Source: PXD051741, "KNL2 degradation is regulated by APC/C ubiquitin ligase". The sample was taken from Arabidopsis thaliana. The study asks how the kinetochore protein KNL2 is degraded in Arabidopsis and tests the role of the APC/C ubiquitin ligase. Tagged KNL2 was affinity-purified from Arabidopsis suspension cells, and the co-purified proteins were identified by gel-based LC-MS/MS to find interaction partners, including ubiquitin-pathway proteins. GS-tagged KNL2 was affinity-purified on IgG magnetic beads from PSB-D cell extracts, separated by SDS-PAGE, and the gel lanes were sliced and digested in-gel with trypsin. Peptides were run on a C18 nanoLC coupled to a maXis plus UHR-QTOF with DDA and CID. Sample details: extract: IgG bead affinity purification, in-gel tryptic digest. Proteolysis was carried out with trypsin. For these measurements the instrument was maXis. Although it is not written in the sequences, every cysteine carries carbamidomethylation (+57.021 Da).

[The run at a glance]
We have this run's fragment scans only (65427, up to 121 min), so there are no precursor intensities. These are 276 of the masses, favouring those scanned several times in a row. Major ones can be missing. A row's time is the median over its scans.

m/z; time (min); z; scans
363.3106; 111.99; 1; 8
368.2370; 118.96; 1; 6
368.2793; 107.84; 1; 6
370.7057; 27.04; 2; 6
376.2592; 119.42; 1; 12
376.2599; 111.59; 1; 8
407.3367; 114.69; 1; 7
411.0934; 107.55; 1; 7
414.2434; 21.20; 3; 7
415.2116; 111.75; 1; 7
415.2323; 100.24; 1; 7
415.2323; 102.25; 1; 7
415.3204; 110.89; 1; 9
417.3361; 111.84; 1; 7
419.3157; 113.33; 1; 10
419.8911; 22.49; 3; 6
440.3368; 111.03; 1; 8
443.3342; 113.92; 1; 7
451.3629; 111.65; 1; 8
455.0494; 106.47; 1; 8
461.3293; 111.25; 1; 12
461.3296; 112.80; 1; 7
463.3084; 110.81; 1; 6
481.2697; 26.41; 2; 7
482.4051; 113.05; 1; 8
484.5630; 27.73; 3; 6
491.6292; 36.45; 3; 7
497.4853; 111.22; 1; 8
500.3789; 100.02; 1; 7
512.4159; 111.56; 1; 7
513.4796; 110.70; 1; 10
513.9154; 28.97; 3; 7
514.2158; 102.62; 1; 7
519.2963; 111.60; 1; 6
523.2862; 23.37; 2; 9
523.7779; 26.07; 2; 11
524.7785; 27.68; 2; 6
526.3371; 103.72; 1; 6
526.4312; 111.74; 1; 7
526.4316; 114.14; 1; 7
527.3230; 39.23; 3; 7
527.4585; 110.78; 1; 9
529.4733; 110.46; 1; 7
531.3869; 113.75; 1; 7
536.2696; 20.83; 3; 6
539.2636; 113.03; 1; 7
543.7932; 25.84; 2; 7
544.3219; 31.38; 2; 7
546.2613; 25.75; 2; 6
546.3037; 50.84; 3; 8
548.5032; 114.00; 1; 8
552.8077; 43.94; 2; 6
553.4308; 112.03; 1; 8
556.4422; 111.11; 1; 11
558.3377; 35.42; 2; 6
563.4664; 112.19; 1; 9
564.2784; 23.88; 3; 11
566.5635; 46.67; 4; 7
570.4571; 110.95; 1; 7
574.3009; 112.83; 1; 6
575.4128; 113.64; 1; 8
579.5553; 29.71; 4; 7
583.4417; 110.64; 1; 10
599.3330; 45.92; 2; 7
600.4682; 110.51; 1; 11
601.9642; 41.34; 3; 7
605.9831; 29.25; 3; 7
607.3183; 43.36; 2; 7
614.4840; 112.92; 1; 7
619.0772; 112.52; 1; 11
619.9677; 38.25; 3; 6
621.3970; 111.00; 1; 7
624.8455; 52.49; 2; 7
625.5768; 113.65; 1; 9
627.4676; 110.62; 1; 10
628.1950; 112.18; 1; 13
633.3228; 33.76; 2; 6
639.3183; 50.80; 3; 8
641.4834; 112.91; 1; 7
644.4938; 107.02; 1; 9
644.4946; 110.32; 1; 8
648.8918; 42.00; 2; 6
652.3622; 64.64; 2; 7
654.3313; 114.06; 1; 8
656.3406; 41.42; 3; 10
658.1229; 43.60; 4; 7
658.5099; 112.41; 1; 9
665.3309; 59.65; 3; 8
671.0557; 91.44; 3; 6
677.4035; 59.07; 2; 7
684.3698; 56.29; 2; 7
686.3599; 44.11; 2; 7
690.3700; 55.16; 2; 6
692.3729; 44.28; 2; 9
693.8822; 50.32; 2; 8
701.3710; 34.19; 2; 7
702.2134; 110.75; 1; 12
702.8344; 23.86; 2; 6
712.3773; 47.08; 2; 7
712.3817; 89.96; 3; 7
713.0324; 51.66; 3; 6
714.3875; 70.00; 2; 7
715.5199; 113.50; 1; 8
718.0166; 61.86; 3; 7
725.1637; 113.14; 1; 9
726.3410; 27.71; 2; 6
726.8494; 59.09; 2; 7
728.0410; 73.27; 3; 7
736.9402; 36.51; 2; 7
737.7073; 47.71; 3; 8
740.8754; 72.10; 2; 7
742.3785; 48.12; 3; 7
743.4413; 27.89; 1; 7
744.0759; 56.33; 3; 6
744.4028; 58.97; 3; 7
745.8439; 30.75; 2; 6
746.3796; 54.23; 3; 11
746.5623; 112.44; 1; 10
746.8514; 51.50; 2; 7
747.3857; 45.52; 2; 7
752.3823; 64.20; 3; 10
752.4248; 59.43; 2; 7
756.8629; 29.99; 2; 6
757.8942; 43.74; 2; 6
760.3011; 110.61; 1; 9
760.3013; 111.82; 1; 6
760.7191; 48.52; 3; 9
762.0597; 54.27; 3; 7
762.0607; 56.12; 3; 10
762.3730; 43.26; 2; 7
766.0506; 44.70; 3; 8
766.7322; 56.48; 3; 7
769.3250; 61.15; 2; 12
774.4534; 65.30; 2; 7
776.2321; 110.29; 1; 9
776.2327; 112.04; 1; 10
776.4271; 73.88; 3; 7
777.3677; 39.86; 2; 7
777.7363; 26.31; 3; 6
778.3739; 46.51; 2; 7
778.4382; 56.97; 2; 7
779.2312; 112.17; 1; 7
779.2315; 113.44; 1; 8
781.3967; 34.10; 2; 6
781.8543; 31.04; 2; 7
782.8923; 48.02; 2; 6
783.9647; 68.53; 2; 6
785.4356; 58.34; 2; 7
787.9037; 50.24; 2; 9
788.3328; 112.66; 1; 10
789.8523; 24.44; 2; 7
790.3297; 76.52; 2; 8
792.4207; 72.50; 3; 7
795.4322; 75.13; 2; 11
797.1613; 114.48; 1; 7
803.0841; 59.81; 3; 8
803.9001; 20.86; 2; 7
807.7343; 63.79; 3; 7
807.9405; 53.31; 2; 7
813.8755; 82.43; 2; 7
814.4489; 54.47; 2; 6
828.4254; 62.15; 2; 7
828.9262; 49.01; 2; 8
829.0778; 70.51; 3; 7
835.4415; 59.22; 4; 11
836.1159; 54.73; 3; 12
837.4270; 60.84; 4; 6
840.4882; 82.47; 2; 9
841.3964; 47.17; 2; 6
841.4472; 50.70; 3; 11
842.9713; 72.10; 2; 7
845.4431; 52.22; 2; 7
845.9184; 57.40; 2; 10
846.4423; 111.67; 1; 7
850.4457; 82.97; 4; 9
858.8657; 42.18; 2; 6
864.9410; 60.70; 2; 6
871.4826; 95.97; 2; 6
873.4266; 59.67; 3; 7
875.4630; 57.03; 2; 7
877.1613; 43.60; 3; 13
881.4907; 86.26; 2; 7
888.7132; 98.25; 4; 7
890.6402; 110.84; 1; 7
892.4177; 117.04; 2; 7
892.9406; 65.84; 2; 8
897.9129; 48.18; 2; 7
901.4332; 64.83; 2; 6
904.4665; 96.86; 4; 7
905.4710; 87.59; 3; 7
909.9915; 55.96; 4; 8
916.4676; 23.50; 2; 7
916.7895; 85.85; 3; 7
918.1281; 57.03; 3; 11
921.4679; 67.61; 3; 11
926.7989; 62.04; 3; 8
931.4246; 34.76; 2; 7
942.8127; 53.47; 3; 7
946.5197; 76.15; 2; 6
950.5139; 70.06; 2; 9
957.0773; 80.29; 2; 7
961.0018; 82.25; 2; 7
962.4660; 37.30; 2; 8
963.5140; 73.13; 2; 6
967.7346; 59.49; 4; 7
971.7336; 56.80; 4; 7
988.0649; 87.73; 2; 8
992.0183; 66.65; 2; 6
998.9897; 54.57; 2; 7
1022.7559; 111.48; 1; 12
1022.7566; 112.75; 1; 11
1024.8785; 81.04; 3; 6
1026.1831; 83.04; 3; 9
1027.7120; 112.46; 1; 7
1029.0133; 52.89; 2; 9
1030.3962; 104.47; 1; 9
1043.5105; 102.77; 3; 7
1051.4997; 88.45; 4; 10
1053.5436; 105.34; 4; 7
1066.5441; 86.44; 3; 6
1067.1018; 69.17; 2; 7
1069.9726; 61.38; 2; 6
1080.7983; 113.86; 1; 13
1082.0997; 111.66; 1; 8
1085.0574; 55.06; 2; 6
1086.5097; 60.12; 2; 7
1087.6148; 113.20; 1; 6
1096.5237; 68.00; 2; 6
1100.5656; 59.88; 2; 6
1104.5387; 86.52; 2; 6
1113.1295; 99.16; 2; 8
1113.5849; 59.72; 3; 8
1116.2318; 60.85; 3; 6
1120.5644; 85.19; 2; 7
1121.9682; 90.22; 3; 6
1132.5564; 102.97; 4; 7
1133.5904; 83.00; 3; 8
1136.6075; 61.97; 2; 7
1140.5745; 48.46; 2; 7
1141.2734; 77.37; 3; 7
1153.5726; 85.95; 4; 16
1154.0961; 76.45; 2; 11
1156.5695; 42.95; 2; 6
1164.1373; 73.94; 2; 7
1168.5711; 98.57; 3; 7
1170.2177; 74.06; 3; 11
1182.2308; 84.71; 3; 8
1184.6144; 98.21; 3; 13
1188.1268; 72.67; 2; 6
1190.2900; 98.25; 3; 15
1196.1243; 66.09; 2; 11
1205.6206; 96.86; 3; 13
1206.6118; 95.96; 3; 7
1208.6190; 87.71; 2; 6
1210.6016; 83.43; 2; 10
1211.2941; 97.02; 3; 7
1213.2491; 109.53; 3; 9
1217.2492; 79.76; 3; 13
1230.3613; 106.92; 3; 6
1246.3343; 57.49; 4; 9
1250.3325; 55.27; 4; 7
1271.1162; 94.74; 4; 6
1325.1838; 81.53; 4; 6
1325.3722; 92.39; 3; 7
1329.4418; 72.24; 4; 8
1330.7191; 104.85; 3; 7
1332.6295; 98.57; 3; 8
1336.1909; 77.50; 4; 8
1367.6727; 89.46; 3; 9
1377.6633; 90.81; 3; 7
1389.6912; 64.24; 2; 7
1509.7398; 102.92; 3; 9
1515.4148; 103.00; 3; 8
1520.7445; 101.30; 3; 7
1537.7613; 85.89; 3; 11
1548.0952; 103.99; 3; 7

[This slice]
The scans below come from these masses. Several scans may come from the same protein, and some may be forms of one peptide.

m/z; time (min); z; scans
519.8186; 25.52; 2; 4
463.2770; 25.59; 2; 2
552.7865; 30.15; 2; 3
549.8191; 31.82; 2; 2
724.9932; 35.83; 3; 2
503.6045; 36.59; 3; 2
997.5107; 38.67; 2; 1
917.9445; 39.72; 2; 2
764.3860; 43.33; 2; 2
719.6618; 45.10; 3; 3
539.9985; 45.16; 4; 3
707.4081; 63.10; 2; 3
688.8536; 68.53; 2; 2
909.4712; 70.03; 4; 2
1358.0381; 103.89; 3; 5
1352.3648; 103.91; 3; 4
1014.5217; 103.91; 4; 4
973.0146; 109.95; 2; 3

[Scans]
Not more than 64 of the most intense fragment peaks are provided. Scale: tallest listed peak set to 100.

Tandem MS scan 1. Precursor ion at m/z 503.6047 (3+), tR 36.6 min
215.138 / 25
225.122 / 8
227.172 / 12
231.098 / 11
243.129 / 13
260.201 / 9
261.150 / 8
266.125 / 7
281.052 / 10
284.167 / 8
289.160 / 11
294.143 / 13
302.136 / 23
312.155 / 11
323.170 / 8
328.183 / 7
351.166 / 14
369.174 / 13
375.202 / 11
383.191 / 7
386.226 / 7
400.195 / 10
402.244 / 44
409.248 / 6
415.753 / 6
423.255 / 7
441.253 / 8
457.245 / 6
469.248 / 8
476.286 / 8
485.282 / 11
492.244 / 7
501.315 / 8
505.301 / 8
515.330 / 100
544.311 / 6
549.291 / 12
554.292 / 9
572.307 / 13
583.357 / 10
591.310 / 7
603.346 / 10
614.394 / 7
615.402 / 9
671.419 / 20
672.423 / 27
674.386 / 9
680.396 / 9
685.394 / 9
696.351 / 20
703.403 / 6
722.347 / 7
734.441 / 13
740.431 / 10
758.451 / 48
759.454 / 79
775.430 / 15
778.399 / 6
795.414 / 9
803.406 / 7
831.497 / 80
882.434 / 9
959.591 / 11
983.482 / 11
Annotation:
ion	m/z
b2	227.172
y2	284.167
b4-H2O	409.248
y7++	492.244
y4	549.291
y5	696.351
y6	882.434
y7	983.482
Proposed peptide: LIEAVTWFHQHK (90%)

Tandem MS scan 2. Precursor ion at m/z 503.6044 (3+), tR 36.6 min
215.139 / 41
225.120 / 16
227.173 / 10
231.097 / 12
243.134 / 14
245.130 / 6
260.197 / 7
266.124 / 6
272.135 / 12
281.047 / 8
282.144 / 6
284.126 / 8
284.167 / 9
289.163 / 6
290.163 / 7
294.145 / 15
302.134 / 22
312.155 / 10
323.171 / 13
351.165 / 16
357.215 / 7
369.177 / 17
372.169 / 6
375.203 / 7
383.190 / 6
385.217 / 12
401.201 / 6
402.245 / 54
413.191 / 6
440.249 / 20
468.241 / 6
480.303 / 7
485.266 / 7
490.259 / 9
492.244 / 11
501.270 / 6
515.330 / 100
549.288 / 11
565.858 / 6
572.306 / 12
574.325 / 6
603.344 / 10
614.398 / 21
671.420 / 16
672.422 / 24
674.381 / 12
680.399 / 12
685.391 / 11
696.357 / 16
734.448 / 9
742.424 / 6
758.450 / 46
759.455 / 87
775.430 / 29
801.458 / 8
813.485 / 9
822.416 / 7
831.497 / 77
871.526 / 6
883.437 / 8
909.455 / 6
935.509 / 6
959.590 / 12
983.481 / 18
The same precursor as scan 1 and at about the same time. Shared peaks include scan 1's b2, y2, y4, y5, y7 and y7++.
Annotation:
ion	m/z
b2	227.173
y2	284.167
y7++	492.244
y4	549.288
y5	696.357
y7	983.481
Proposed peptide: LIEAVTWFHQHK (90%)

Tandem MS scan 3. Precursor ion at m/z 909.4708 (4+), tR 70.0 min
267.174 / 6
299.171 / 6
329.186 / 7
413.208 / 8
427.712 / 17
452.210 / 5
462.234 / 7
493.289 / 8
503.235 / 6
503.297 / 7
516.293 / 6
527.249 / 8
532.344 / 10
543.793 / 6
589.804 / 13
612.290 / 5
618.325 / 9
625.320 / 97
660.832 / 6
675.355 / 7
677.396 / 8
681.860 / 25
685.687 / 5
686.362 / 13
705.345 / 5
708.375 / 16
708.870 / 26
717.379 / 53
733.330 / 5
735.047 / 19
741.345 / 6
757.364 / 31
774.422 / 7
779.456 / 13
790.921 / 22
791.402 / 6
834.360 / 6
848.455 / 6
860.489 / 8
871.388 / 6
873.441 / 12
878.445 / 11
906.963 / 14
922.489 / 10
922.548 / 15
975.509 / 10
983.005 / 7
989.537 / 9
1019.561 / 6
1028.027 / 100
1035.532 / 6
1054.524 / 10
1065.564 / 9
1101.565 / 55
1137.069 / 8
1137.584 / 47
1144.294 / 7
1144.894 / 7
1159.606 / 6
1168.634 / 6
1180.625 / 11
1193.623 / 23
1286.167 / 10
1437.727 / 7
Annotation:
ion	m/z
internal INA	299.171
b7++	427.712
y4	503.297
b10++	589.804
y5	618.325
b11++	625.320
y12-H2O++	675.355
b12++	681.860
y18+++	685.687
b13-H2O++	708.375
b13-NH3++	708.870
b13++	717.379
b6	757.364
b14++	790.921
y15++	848.455
y18++	1028.027
y9	1054.524
y19++	1101.565
y20++	1137.069
y21++	1193.623
y23++	1286.167
Proposed peptide: YLHSQQPPINALAFPDFSQISLLLAHDDQISR (90%)

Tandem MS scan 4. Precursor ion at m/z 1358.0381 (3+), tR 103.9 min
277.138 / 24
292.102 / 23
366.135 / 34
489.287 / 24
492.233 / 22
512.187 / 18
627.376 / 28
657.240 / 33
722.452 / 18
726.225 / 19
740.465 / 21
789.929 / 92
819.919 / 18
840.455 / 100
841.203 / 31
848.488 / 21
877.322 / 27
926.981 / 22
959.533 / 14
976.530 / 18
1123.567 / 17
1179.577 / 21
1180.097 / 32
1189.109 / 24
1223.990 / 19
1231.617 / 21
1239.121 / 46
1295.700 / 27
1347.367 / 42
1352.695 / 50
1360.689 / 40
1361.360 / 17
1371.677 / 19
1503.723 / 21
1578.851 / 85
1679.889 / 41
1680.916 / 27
Annotation:
ion	m/z
b6	627.376
b7-H2O	722.452
b7	740.465
y14++	789.929
y15++	840.455
y7	848.488
y11	1295.700
y14	1578.851
y15	1679.889
b16-CH4SO	1680.916
Proposed peptide: SALELLLSM[+15.9949]SEIAQEIDSSSASITPSVYVGQFAQLLEK picked at isotope +1 (60%); else something unlisted (40%)

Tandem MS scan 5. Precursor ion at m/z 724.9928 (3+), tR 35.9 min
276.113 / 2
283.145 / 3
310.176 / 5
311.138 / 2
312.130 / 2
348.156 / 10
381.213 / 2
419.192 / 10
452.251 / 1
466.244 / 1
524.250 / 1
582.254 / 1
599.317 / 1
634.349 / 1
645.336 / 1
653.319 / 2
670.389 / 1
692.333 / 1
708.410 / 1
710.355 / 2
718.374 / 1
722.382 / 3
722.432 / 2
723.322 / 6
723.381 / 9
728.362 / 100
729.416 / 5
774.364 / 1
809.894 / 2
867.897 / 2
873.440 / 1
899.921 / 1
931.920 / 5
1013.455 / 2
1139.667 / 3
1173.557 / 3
Annotation:
ion	m/z
a2	283.145
b2	311.138
y9++	524.250
y6	634.349
y13++	774.364
y14++	809.894
y16-CH4SO++	899.921
y16++	931.920
y17++	1013.455
Proposed peptide: FYEDAYHSLHEM[+15.9949]IGTSTR (90%)

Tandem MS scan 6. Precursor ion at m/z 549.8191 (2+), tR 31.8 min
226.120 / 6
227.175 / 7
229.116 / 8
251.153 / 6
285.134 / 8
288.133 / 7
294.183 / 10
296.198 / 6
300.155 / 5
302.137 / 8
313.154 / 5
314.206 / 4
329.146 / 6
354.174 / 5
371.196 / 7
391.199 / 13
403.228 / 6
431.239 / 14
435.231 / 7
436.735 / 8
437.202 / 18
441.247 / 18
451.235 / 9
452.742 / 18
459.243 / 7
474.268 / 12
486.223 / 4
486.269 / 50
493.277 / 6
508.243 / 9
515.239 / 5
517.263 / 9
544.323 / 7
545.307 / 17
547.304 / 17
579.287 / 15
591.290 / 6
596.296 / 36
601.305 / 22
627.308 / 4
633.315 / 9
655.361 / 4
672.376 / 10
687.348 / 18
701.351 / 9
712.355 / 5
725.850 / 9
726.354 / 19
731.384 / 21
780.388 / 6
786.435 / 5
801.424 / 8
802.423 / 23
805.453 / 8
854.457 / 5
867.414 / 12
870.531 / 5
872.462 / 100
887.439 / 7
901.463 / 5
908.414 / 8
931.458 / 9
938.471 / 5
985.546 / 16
Annotation:
ion	m/z
b2	227.175
y2	294.183
internal AEQ	329.146
b7++	403.228
y3	431.239
y7++	436.735
y8++	493.277
y4	544.323
y5-NH3	655.361
y5	672.376
y6	801.424
b7	805.453
y7-H2O	854.457
y7	872.462
y8	985.546
Proposed peptide: IIAEQLHFK (99%)

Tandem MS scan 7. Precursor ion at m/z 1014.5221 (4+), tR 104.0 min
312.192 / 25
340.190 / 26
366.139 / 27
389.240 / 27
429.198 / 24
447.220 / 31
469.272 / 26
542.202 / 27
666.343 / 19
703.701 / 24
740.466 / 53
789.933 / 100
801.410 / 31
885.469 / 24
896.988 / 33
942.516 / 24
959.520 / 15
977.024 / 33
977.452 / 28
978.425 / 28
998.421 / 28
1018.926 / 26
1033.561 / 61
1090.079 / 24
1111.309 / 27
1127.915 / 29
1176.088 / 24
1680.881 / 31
Annotation:
ion	m/z
internal ITP	312.192
y3	389.240
b7	740.466
y14++	789.933
y16++	896.988
y8-NH3	959.520
y9	1033.561
Proposed peptide: SALELLLSMSEIAQEIDSSSASITPSVYVGQFAQLLEK (60%); else something unlisted (40%)

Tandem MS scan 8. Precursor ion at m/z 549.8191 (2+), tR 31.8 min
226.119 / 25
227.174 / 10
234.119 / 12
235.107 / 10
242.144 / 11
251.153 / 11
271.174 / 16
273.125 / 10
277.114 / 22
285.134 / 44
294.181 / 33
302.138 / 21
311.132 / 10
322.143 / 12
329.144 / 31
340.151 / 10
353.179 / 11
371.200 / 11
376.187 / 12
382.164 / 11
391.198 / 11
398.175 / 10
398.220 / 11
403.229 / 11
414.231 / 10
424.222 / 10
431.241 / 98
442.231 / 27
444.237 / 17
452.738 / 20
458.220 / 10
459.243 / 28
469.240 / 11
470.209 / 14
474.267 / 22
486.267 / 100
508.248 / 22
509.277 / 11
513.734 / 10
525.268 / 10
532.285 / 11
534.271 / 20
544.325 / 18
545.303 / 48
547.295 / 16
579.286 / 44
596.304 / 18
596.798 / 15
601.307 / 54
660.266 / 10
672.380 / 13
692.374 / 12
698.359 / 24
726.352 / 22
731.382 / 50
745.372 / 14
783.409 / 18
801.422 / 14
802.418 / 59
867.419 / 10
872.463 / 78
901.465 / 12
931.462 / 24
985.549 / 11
Same precursor as scan 6 and at about the same time. The peaks in common include that scan's b7++, y2, y3, y4, y5, y6, y7 and y8.
Annotation:
ion	m/z
b2	227.174
y2	294.181
internal AEQ	329.144
internal LHF	398.220
b7++	403.229
y3	431.241
internal IAEQ	442.231
internal EQLH	508.248
y4	544.325
y5	672.380
y6-H2O	783.409
y6	801.422
y7	872.463
y8	985.549
Proposed peptide: IIAEQLHFK (99%)

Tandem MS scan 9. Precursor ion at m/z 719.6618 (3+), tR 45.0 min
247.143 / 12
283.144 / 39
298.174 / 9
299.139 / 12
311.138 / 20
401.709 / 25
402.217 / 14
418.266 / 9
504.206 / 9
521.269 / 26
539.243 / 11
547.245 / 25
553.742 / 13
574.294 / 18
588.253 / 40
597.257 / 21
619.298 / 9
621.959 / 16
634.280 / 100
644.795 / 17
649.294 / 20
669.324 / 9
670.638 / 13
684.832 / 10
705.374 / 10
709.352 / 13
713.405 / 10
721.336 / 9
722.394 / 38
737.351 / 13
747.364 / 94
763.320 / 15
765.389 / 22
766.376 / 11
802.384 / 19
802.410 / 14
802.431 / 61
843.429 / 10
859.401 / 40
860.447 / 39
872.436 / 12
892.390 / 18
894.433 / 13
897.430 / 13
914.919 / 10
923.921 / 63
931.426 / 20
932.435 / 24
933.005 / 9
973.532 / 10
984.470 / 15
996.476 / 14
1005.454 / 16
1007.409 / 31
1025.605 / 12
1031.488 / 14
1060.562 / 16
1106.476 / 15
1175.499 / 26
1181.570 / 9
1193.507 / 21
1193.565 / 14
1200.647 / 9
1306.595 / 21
Against scan 5, the neutral mass is about 15.99 Da lighter. The peaks in common include scan 5's b2. Shifted by that mass, divided by the ion's charge: scan 5's y13++ to 766.376, y16++ to 923.921, y17++ to 1005.454.
Annotation:
ion	m/z
a2	283.144
b2	311.138
y5	521.269
y17+++	670.638
y12++	684.832
y7	765.389
y13++	766.376
y15++	859.401
y8	894.433
y16-H2O++	914.919
y16++	923.921
y17++	1005.454
y9	1031.488
Proposed peptide: FYEDAYHSLHEMIGTSTR (99%)

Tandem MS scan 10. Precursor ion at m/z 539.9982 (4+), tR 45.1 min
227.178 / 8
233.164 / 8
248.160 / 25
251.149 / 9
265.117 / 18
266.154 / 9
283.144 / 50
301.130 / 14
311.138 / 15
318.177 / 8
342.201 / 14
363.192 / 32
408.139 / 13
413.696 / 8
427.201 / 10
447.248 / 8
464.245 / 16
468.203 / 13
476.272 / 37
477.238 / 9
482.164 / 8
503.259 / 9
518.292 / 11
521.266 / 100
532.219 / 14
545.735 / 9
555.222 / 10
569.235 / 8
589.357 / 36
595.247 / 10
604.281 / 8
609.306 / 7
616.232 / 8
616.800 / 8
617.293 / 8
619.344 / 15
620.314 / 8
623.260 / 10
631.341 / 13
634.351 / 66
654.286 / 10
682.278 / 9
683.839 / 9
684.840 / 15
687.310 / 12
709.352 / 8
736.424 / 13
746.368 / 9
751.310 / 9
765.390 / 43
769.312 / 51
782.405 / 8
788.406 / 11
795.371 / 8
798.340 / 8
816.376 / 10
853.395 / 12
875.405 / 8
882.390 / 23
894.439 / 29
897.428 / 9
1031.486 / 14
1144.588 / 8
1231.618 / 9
Same neutral mass as scan 9, at another charge and at about the same time. Shared peaks include that scan's b2, y5, y7, y8, y9 and y12++.
Annotation:
ion	m/z
internal LH	251.149
a2	283.144
internal YH	301.130
b2	311.138
y3	363.192
internal YED	408.139
y4	464.245
y5-H2O	503.259
y5	521.266
b10-H2O++	623.260
y6	634.351
y12++	684.840
y7	765.390
y8	894.439
y9	1031.486
y10	1144.588
y11	1231.618
Proposed peptide: FYEDAYHSLHEMIGTSTR (99%)

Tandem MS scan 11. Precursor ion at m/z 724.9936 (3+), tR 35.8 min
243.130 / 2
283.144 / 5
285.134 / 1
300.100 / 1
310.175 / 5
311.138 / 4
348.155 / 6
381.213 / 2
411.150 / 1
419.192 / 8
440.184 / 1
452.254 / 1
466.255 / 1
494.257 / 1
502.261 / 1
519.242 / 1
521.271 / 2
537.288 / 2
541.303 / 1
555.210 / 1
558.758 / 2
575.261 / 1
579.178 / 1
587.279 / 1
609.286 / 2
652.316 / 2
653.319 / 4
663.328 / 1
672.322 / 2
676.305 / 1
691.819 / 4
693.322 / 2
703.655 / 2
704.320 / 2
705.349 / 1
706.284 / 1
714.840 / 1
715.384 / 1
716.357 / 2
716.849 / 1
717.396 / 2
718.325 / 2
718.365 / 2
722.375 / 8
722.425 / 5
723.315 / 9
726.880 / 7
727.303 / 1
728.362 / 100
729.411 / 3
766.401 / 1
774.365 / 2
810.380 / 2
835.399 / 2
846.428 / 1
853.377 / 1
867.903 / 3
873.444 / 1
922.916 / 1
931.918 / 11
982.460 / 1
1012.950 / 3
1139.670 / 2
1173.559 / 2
The same precursor as scan 5 and at about the same time. The peaks in common include scan 5's b2, y13++ and y16++.
Annotation:
ion	m/z
a2	283.144
b2	311.138
b3	440.184
y5	521.271
b4	555.210
y13++	774.365
y8-CH4SO	846.428
y16-H2O++	922.916
y16++	931.918
Proposed peptide: FYEDAYHSLHEM[+15.9949]IGTSTR (90%)

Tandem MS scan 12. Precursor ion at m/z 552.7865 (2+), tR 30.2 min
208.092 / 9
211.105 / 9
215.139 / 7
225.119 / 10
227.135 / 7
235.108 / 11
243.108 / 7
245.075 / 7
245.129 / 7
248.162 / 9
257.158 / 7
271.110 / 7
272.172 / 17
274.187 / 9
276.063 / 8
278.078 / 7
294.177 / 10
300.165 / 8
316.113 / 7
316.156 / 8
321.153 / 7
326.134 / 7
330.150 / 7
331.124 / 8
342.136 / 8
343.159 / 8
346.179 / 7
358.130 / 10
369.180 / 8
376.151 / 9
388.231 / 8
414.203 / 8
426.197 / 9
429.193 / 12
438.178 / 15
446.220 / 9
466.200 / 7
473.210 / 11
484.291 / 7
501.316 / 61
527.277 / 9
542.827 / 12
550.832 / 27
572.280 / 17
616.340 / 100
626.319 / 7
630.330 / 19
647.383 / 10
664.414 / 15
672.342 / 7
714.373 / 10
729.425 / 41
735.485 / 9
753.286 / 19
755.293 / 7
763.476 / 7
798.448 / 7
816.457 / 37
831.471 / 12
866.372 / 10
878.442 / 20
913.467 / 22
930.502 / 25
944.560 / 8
Annotation:
ion	m/z
y2-NH3	257.158
y2	274.187
y5-NH3++	300.165
internal DLN	343.159
b4	376.151
y3	388.231
y4-NH3	484.291
y4	501.316
y5	616.340
y6	729.425
y7-H2O	798.448
y7	816.457
y8-NH3	913.467
y8	930.502
Proposed peptide: SSNSLDLNVR (99%)

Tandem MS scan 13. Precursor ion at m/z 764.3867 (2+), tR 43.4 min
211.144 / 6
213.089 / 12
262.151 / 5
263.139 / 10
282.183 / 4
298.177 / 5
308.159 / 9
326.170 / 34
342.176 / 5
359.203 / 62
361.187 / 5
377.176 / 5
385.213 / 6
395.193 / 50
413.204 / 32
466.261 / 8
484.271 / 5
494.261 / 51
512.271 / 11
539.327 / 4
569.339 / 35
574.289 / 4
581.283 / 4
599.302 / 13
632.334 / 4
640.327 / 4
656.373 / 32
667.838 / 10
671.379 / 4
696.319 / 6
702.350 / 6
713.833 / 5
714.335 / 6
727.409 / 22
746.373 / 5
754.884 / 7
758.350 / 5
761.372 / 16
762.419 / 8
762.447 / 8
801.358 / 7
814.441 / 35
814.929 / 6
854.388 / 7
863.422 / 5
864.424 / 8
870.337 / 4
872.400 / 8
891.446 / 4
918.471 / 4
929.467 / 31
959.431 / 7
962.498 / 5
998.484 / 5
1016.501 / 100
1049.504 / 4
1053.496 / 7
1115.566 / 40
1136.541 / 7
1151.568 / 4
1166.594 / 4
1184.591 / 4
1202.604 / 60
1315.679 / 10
Annotation:
ion	m/z
internal PL	211.144
b2	213.089
y2	262.151
a3	298.177
b3-H2O	308.159
b3	326.170
y3-NH3	342.176
y3	359.203
b4-H2O	395.193
b4	413.204
b5-H2O	494.261
b5	512.271
y5	569.339
b6	599.302
y6	656.373
b7-H2O	696.319
b7	714.335
y7	727.409
b8	801.358
y8	814.441
b9-H2O	854.388
b9	872.400
y9	929.467
b10	959.431
y10-H2O	998.484
y10	1016.501
y11	1115.566
y12-H2O	1184.591
y12	1202.604
y13	1315.679
Proposed peptide: DPLSVSDSASPIPSR (99%)

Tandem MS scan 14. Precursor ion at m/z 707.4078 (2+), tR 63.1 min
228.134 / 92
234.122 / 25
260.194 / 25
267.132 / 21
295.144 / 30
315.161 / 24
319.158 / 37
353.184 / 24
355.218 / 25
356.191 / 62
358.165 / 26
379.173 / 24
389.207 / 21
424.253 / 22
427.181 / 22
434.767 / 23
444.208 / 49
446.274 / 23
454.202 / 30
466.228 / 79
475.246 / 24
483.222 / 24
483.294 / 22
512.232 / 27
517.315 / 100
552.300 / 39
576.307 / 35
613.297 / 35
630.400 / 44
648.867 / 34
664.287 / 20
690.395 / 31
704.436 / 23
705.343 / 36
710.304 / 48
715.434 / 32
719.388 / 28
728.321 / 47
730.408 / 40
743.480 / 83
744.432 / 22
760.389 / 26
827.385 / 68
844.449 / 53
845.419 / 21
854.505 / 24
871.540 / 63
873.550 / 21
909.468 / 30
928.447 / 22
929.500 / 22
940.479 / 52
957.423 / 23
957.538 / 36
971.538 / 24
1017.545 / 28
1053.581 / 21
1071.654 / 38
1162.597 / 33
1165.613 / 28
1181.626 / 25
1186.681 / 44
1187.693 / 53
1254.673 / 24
Annotation:
ion	m/z
b2	228.134
y2	260.194
internal QDSL	444.208
y3	446.274
y4	517.315
y5	630.400
y11-H2O++	648.867
y6	743.480
y7-NH3	854.505
y7	871.540
y9	1071.654
y10	1186.681
y10 M+1	1187.693
Proposed peptide: VQDSLQIIAWLK (99%)

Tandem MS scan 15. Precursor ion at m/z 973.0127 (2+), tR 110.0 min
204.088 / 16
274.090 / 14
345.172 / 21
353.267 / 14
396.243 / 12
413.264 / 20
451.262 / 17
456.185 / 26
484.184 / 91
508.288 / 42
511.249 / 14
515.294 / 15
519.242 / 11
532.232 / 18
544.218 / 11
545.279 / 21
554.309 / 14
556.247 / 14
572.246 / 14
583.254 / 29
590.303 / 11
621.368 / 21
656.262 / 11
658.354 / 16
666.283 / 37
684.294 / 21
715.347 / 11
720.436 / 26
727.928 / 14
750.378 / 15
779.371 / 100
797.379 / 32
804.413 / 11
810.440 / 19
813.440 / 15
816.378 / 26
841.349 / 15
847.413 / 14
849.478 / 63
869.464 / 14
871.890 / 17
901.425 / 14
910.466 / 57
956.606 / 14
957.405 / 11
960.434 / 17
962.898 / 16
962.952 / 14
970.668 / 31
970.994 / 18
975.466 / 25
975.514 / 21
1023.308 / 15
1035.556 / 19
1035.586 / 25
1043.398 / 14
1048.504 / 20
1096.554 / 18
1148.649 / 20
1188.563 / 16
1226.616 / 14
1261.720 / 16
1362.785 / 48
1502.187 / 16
Annotation:
ion	m/z
y3	451.262
a4	456.185
b4	484.184
y4	508.288
b5	583.254
y5	621.368
b6-H2O	666.283
b6	684.294
y6	720.436
b7-H2O	779.371
b7	797.379
y7	849.478
b8	910.466
y8	1035.556
b9	1096.554
y9	1148.649
y10	1261.720
y11	1362.785
Proposed peptide: [-17.0265]-QEGWVTLLWEVLGYLR (99%)

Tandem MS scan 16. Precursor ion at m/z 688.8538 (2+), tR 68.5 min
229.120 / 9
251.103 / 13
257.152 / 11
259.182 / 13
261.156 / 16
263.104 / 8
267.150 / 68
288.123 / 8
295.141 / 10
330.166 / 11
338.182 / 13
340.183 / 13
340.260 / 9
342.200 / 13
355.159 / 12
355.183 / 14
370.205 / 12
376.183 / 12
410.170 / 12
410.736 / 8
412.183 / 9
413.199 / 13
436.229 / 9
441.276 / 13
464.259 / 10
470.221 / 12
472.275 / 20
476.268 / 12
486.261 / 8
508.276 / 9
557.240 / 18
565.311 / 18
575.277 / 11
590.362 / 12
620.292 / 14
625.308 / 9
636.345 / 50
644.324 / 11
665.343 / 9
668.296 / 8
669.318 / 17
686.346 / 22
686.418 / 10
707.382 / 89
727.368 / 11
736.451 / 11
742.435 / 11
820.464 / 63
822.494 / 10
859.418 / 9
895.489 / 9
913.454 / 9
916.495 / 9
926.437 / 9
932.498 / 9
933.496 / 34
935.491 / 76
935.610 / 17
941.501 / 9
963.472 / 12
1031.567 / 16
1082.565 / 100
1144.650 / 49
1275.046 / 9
Annotation:
ion	m/z
internal FD	263.104
a2	267.150
b2	295.141
y2	338.182
internal IAAN	370.205
internal FDI	376.183
internal FFD	410.170
y7++	410.736
b4	557.240
y4	565.311
y5	636.345
y6	707.382
y7	820.464
b8	926.437
y8	935.491
y9	1082.565
Proposed peptide: FFFDIAANLYR (99%)

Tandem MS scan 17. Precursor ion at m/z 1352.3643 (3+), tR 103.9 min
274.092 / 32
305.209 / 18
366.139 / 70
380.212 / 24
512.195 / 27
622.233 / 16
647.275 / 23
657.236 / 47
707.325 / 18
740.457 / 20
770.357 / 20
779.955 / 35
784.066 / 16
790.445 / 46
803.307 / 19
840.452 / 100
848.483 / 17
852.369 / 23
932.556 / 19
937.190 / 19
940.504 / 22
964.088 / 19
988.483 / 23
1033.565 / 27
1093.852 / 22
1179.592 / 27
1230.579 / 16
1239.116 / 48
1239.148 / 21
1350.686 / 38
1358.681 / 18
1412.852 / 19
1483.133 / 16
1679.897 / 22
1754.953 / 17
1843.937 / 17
Annotation:
ion	m/z
b7	740.457
y15++	840.452
y7	848.483
y17++	940.504
y9	1033.565
y15	1679.897
b17	1843.937
Proposed peptide: SALELLLSMSEIAQEIDSSSASITPSVYVGQFAQLLEK (60%); else something unlisted (40%)

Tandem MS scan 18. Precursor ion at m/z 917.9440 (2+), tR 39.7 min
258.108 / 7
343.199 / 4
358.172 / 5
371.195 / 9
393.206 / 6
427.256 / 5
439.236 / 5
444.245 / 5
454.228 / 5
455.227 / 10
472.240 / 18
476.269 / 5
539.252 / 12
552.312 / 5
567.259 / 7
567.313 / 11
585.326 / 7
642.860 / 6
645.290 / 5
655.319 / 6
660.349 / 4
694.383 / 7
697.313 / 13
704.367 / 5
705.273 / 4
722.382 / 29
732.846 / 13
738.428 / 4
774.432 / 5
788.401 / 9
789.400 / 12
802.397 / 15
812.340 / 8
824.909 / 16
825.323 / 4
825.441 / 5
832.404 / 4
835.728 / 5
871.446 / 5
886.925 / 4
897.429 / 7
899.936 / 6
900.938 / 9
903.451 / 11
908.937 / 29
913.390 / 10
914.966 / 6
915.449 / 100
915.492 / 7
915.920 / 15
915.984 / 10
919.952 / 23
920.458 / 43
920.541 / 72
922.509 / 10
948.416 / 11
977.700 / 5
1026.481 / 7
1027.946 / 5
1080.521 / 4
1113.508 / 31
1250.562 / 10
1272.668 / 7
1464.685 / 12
Annotation:
ion	m/z
b3	258.108
a4	343.199
b4	371.195
y3	439.236
a5	444.245
b5-H2O	454.228
b5	472.240
b6-H2O	567.313
b6	585.326
y5	697.313
b7-H2O	704.367
b7	722.382
y12++	732.846
y13++	789.400
y6	812.340
y14++	824.909
p-H2O++	908.937
y7	913.390
b9	922.509
y8	1026.481
y9	1113.508
y10	1250.562
y12	1464.685
Proposed peptide: GEAITLHSITDEEYTR (50%); else GEAITIHSITDEEYTR (50%)
The I/L forms fit the peaks equally well.

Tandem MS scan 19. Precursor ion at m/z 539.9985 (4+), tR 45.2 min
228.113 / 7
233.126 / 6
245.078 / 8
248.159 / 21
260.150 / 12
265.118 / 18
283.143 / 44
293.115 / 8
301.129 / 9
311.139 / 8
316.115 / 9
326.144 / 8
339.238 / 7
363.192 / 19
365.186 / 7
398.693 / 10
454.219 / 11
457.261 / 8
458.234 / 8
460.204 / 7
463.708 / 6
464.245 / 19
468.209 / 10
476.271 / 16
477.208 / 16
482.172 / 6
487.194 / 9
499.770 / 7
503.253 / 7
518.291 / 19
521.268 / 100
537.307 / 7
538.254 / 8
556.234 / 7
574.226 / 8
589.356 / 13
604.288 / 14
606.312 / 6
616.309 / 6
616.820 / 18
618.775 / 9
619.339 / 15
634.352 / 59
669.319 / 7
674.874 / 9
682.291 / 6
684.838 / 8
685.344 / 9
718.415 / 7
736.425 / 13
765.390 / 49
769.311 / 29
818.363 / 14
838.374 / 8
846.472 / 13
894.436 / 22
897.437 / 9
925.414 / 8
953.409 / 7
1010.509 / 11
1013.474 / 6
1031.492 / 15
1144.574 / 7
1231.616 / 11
The same precursor as scan 10 and at about the same time. The peaks in common include that scan's y5, y6, y7, y8, y9, y10, y11 and y12++.
Annotation:
ion	m/z
internal ED	245.078
internal YE-CO	265.118
a2	283.143
internal YE	293.115
internal YH	301.129
b2	311.139
internal EDA	316.115
y4	464.245
internal DAYH	487.194
y5-H2O	503.253
y5	521.268
y11++	616.309
y6	634.352
y12++	684.838
y12++ M+1	685.344
y7	765.390
y8	894.436
y9-H2O	1013.474
y9	1031.492
y10	1144.574
y11	1231.616
Proposed peptide: FYEDAYHSLHEMIGTSTR (99%)

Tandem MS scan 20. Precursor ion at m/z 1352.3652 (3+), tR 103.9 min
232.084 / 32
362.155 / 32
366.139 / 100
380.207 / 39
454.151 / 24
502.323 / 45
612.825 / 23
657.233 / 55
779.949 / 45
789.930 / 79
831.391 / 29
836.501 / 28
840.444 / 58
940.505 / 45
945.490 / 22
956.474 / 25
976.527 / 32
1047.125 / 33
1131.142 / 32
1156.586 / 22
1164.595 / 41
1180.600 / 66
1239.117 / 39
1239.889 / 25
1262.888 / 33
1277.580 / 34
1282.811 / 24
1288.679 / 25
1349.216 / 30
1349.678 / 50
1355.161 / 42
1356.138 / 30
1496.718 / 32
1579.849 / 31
Annotation:
ion	m/z
y4	502.323
y14++	789.930
y15++	840.444
y17++	940.505
b11-H2O	1156.586
Proposed peptide: SALELLLSMSEIAQEIDSSSASITPSVYVGQFAQLLEK (60%); else something unlisted (40%)

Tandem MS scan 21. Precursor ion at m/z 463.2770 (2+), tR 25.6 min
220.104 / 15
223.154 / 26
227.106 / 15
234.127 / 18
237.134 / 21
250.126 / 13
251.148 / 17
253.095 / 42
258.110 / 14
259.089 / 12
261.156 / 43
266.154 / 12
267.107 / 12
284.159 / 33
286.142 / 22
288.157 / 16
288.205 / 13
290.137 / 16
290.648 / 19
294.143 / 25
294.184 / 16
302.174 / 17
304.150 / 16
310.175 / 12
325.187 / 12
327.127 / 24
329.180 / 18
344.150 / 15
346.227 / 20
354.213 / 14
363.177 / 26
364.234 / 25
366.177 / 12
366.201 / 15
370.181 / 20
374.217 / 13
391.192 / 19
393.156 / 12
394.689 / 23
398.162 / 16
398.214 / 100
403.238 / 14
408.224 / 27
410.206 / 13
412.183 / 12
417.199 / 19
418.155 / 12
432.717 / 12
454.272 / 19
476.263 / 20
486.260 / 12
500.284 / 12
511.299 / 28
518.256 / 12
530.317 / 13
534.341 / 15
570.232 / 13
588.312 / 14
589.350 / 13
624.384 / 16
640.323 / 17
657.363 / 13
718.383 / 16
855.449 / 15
Annotation:
ion	m/z
y3	261.156
b3-H2O	284.159
b3	302.174
internal LLH	364.234
y4	398.214
p-H2O++	454.272
y5	511.299
y6	624.384
Proposed peptide: STLLLHGGK (98%)

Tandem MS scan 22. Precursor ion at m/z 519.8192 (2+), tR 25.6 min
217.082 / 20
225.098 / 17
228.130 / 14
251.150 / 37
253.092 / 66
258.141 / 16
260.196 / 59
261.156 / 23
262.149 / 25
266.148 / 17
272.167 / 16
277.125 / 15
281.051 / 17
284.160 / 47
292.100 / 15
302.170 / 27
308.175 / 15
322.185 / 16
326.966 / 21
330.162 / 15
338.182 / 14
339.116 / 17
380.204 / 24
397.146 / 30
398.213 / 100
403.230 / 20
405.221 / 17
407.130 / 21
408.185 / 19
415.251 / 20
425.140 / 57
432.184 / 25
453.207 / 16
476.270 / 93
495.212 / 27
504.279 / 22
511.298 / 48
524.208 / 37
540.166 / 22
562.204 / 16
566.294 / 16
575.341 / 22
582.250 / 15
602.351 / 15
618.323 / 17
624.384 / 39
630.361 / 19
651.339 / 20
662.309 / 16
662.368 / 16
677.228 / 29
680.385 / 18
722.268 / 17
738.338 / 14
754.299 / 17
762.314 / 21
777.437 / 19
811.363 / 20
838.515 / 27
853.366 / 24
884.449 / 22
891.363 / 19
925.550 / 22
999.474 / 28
Compared with scan 21, the neutral mass is about 113.08 Da heavier. The peaks in common include that scan's y3, y4, y5 and y6. Shifted by that mass: scan 21's b3 to 415.251 (b4 here).
Annotation:
ion	m/z
y3	261.156
b3-H2O	284.160
b3	302.170
y4-H2O	380.204
y4	398.213
b4	415.251
y5	511.298
y6	624.384
y8	838.515
y9	925.550
Proposed peptide: ISTLLLHGGK (99%)

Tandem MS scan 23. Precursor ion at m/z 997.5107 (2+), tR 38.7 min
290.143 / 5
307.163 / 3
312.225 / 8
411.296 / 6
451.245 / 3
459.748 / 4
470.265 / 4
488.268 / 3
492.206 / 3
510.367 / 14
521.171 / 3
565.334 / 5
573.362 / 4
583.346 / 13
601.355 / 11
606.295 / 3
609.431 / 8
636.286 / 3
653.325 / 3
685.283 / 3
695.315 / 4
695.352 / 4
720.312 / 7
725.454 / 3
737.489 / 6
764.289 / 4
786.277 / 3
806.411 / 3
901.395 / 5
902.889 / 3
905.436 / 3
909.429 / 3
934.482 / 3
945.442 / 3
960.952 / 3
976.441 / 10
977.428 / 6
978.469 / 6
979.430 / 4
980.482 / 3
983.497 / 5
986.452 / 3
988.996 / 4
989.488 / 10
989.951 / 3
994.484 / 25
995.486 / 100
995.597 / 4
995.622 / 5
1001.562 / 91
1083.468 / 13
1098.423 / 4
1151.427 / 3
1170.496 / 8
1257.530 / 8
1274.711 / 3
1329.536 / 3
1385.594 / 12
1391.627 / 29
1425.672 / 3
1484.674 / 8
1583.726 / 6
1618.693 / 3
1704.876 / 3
Annotation:
ion	m/z
y2	290.143
b3	312.225
b4	411.296
y4	492.206
b5	510.367
b6	609.431
y6	720.312
b7	737.489
p-NH3++	988.996
y9	1083.468
y10	1170.496
y11	1257.530
b12	1274.711
y12	1385.594
y13	1484.674
y14	1583.726
b16	1704.876
Proposed peptide: LVVVVVQSSPHEDISDDR (99%)

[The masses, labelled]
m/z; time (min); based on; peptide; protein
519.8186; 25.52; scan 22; ISTLLLHGGK; Trafficking protein particle complex subunit 11 domain-containing protein (A0A5S9YHP2)
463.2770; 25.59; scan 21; STLLLHGGK; Trafficking protein particle complex subunit 11 domain-containing protein (A0A5S9YHP2)
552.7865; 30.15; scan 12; SSNSLDLNVR; Trafficking protein particle complex subunit 11 domain-containing protein (A0A5S9YHP2)
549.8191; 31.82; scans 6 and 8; IIAEQLHFK; Trafficking protein particle complex subunit 11 domain-containing protein (A0A5S9YHP2)
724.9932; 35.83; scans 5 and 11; FYEDAYHSLHEM[+15.9949]IGTSTR; Trafficking protein particle complex subunit 11 domain-containing protein (A0A5S9YHP2)
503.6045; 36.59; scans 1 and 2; LIEAVTWFHQHK; Trafficking protein particle complex subunit 11 domain-containing protein (A0A5S9YHP2)
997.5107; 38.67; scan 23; LVVVVVQSSPHEDISDDR; Trafficking protein particle complex subunit 11 domain-containing protein (A0A5S9YHP2)
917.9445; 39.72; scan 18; GEAITLHSITDEEYTR (I or L uncertain); Trafficking protein particle complex subunit 11 domain-containing protein (A0A5S9YHP2)
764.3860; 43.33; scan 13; DPLSVSDSASPIPSR; Trafficking protein particle complex subunit 11 domain-containing protein (A0A5S9YHP2)
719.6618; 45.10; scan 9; FYEDAYHSLHEMIGTSTR; Trafficking protein particle complex subunit 11 domain-containing protein (A0A5S9YHP2)
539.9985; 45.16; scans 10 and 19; FYEDAYHSLHEMIGTSTR; Trafficking protein particle complex subunit 11 domain-containing protein (A0A5S9YHP2)
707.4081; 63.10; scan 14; VQDSLQIIAWLK; Trafficking protein particle complex subunit 11 domain-containing protein (A0A5S9YHP2)
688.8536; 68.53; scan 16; FFFDIAANLYR; Trafficking protein particle complex subunit 11 domain-containing protein (A0A5S9YHP2)
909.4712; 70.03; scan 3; YLHSQQPPINALAFPDFSQISLLLAHDDQISR; Trafficking protein particle complex subunit 11 domain-containing protein (A0A5S9YHP2)
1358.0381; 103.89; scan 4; SALELLLSM[+15.9949]SEIAQEIDSSSASITPSVYVGQFAQLLEK picked at isotope +1 (uncertain); Trafficking protein particle complex subunit 11 domain-containing protein (A0A5S9YHP2), if the peptide is right
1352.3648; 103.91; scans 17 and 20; SALELLLSMSEIAQEIDSSSASITPSVYVGQFAQLLEK (uncertain); Trafficking protein particle complex subunit 11 domain-containing protein (A0A5S9YHP2), if the peptide is right
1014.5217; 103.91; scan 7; SALELLLSMSEIAQEIDSSSASITPSVYVGQFAQLLEK (uncertain); Trafficking protein particle complex subunit 11 domain-containing protein (A0A5S9YHP2), if the peptide is right
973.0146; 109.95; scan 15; [-17.0265]-QEGWVTLLWEVLGYLR; Trafficking protein particle complex subunit 11 domain-containing protein (A0A5S9YHP2)

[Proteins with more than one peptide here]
- Scans 1, 2, 3, 5, 6, 8, 9, 10, 11, 12, 13, 14, 15, 16, 18, 19, 21, 22 and 23: 13 peptides of Trafficking protein particle complex subunit 11 domain-containing protein (C24_LOCUS26751, A0A5S9YHP2). These scans cover residues 31-62, 68-82, 140-157, 217-226, 247-264, 276-306, 420-435, 444-455 and 492-518 of its 1190 residues. Scans 4, 7, 17 and 20 may belong here too.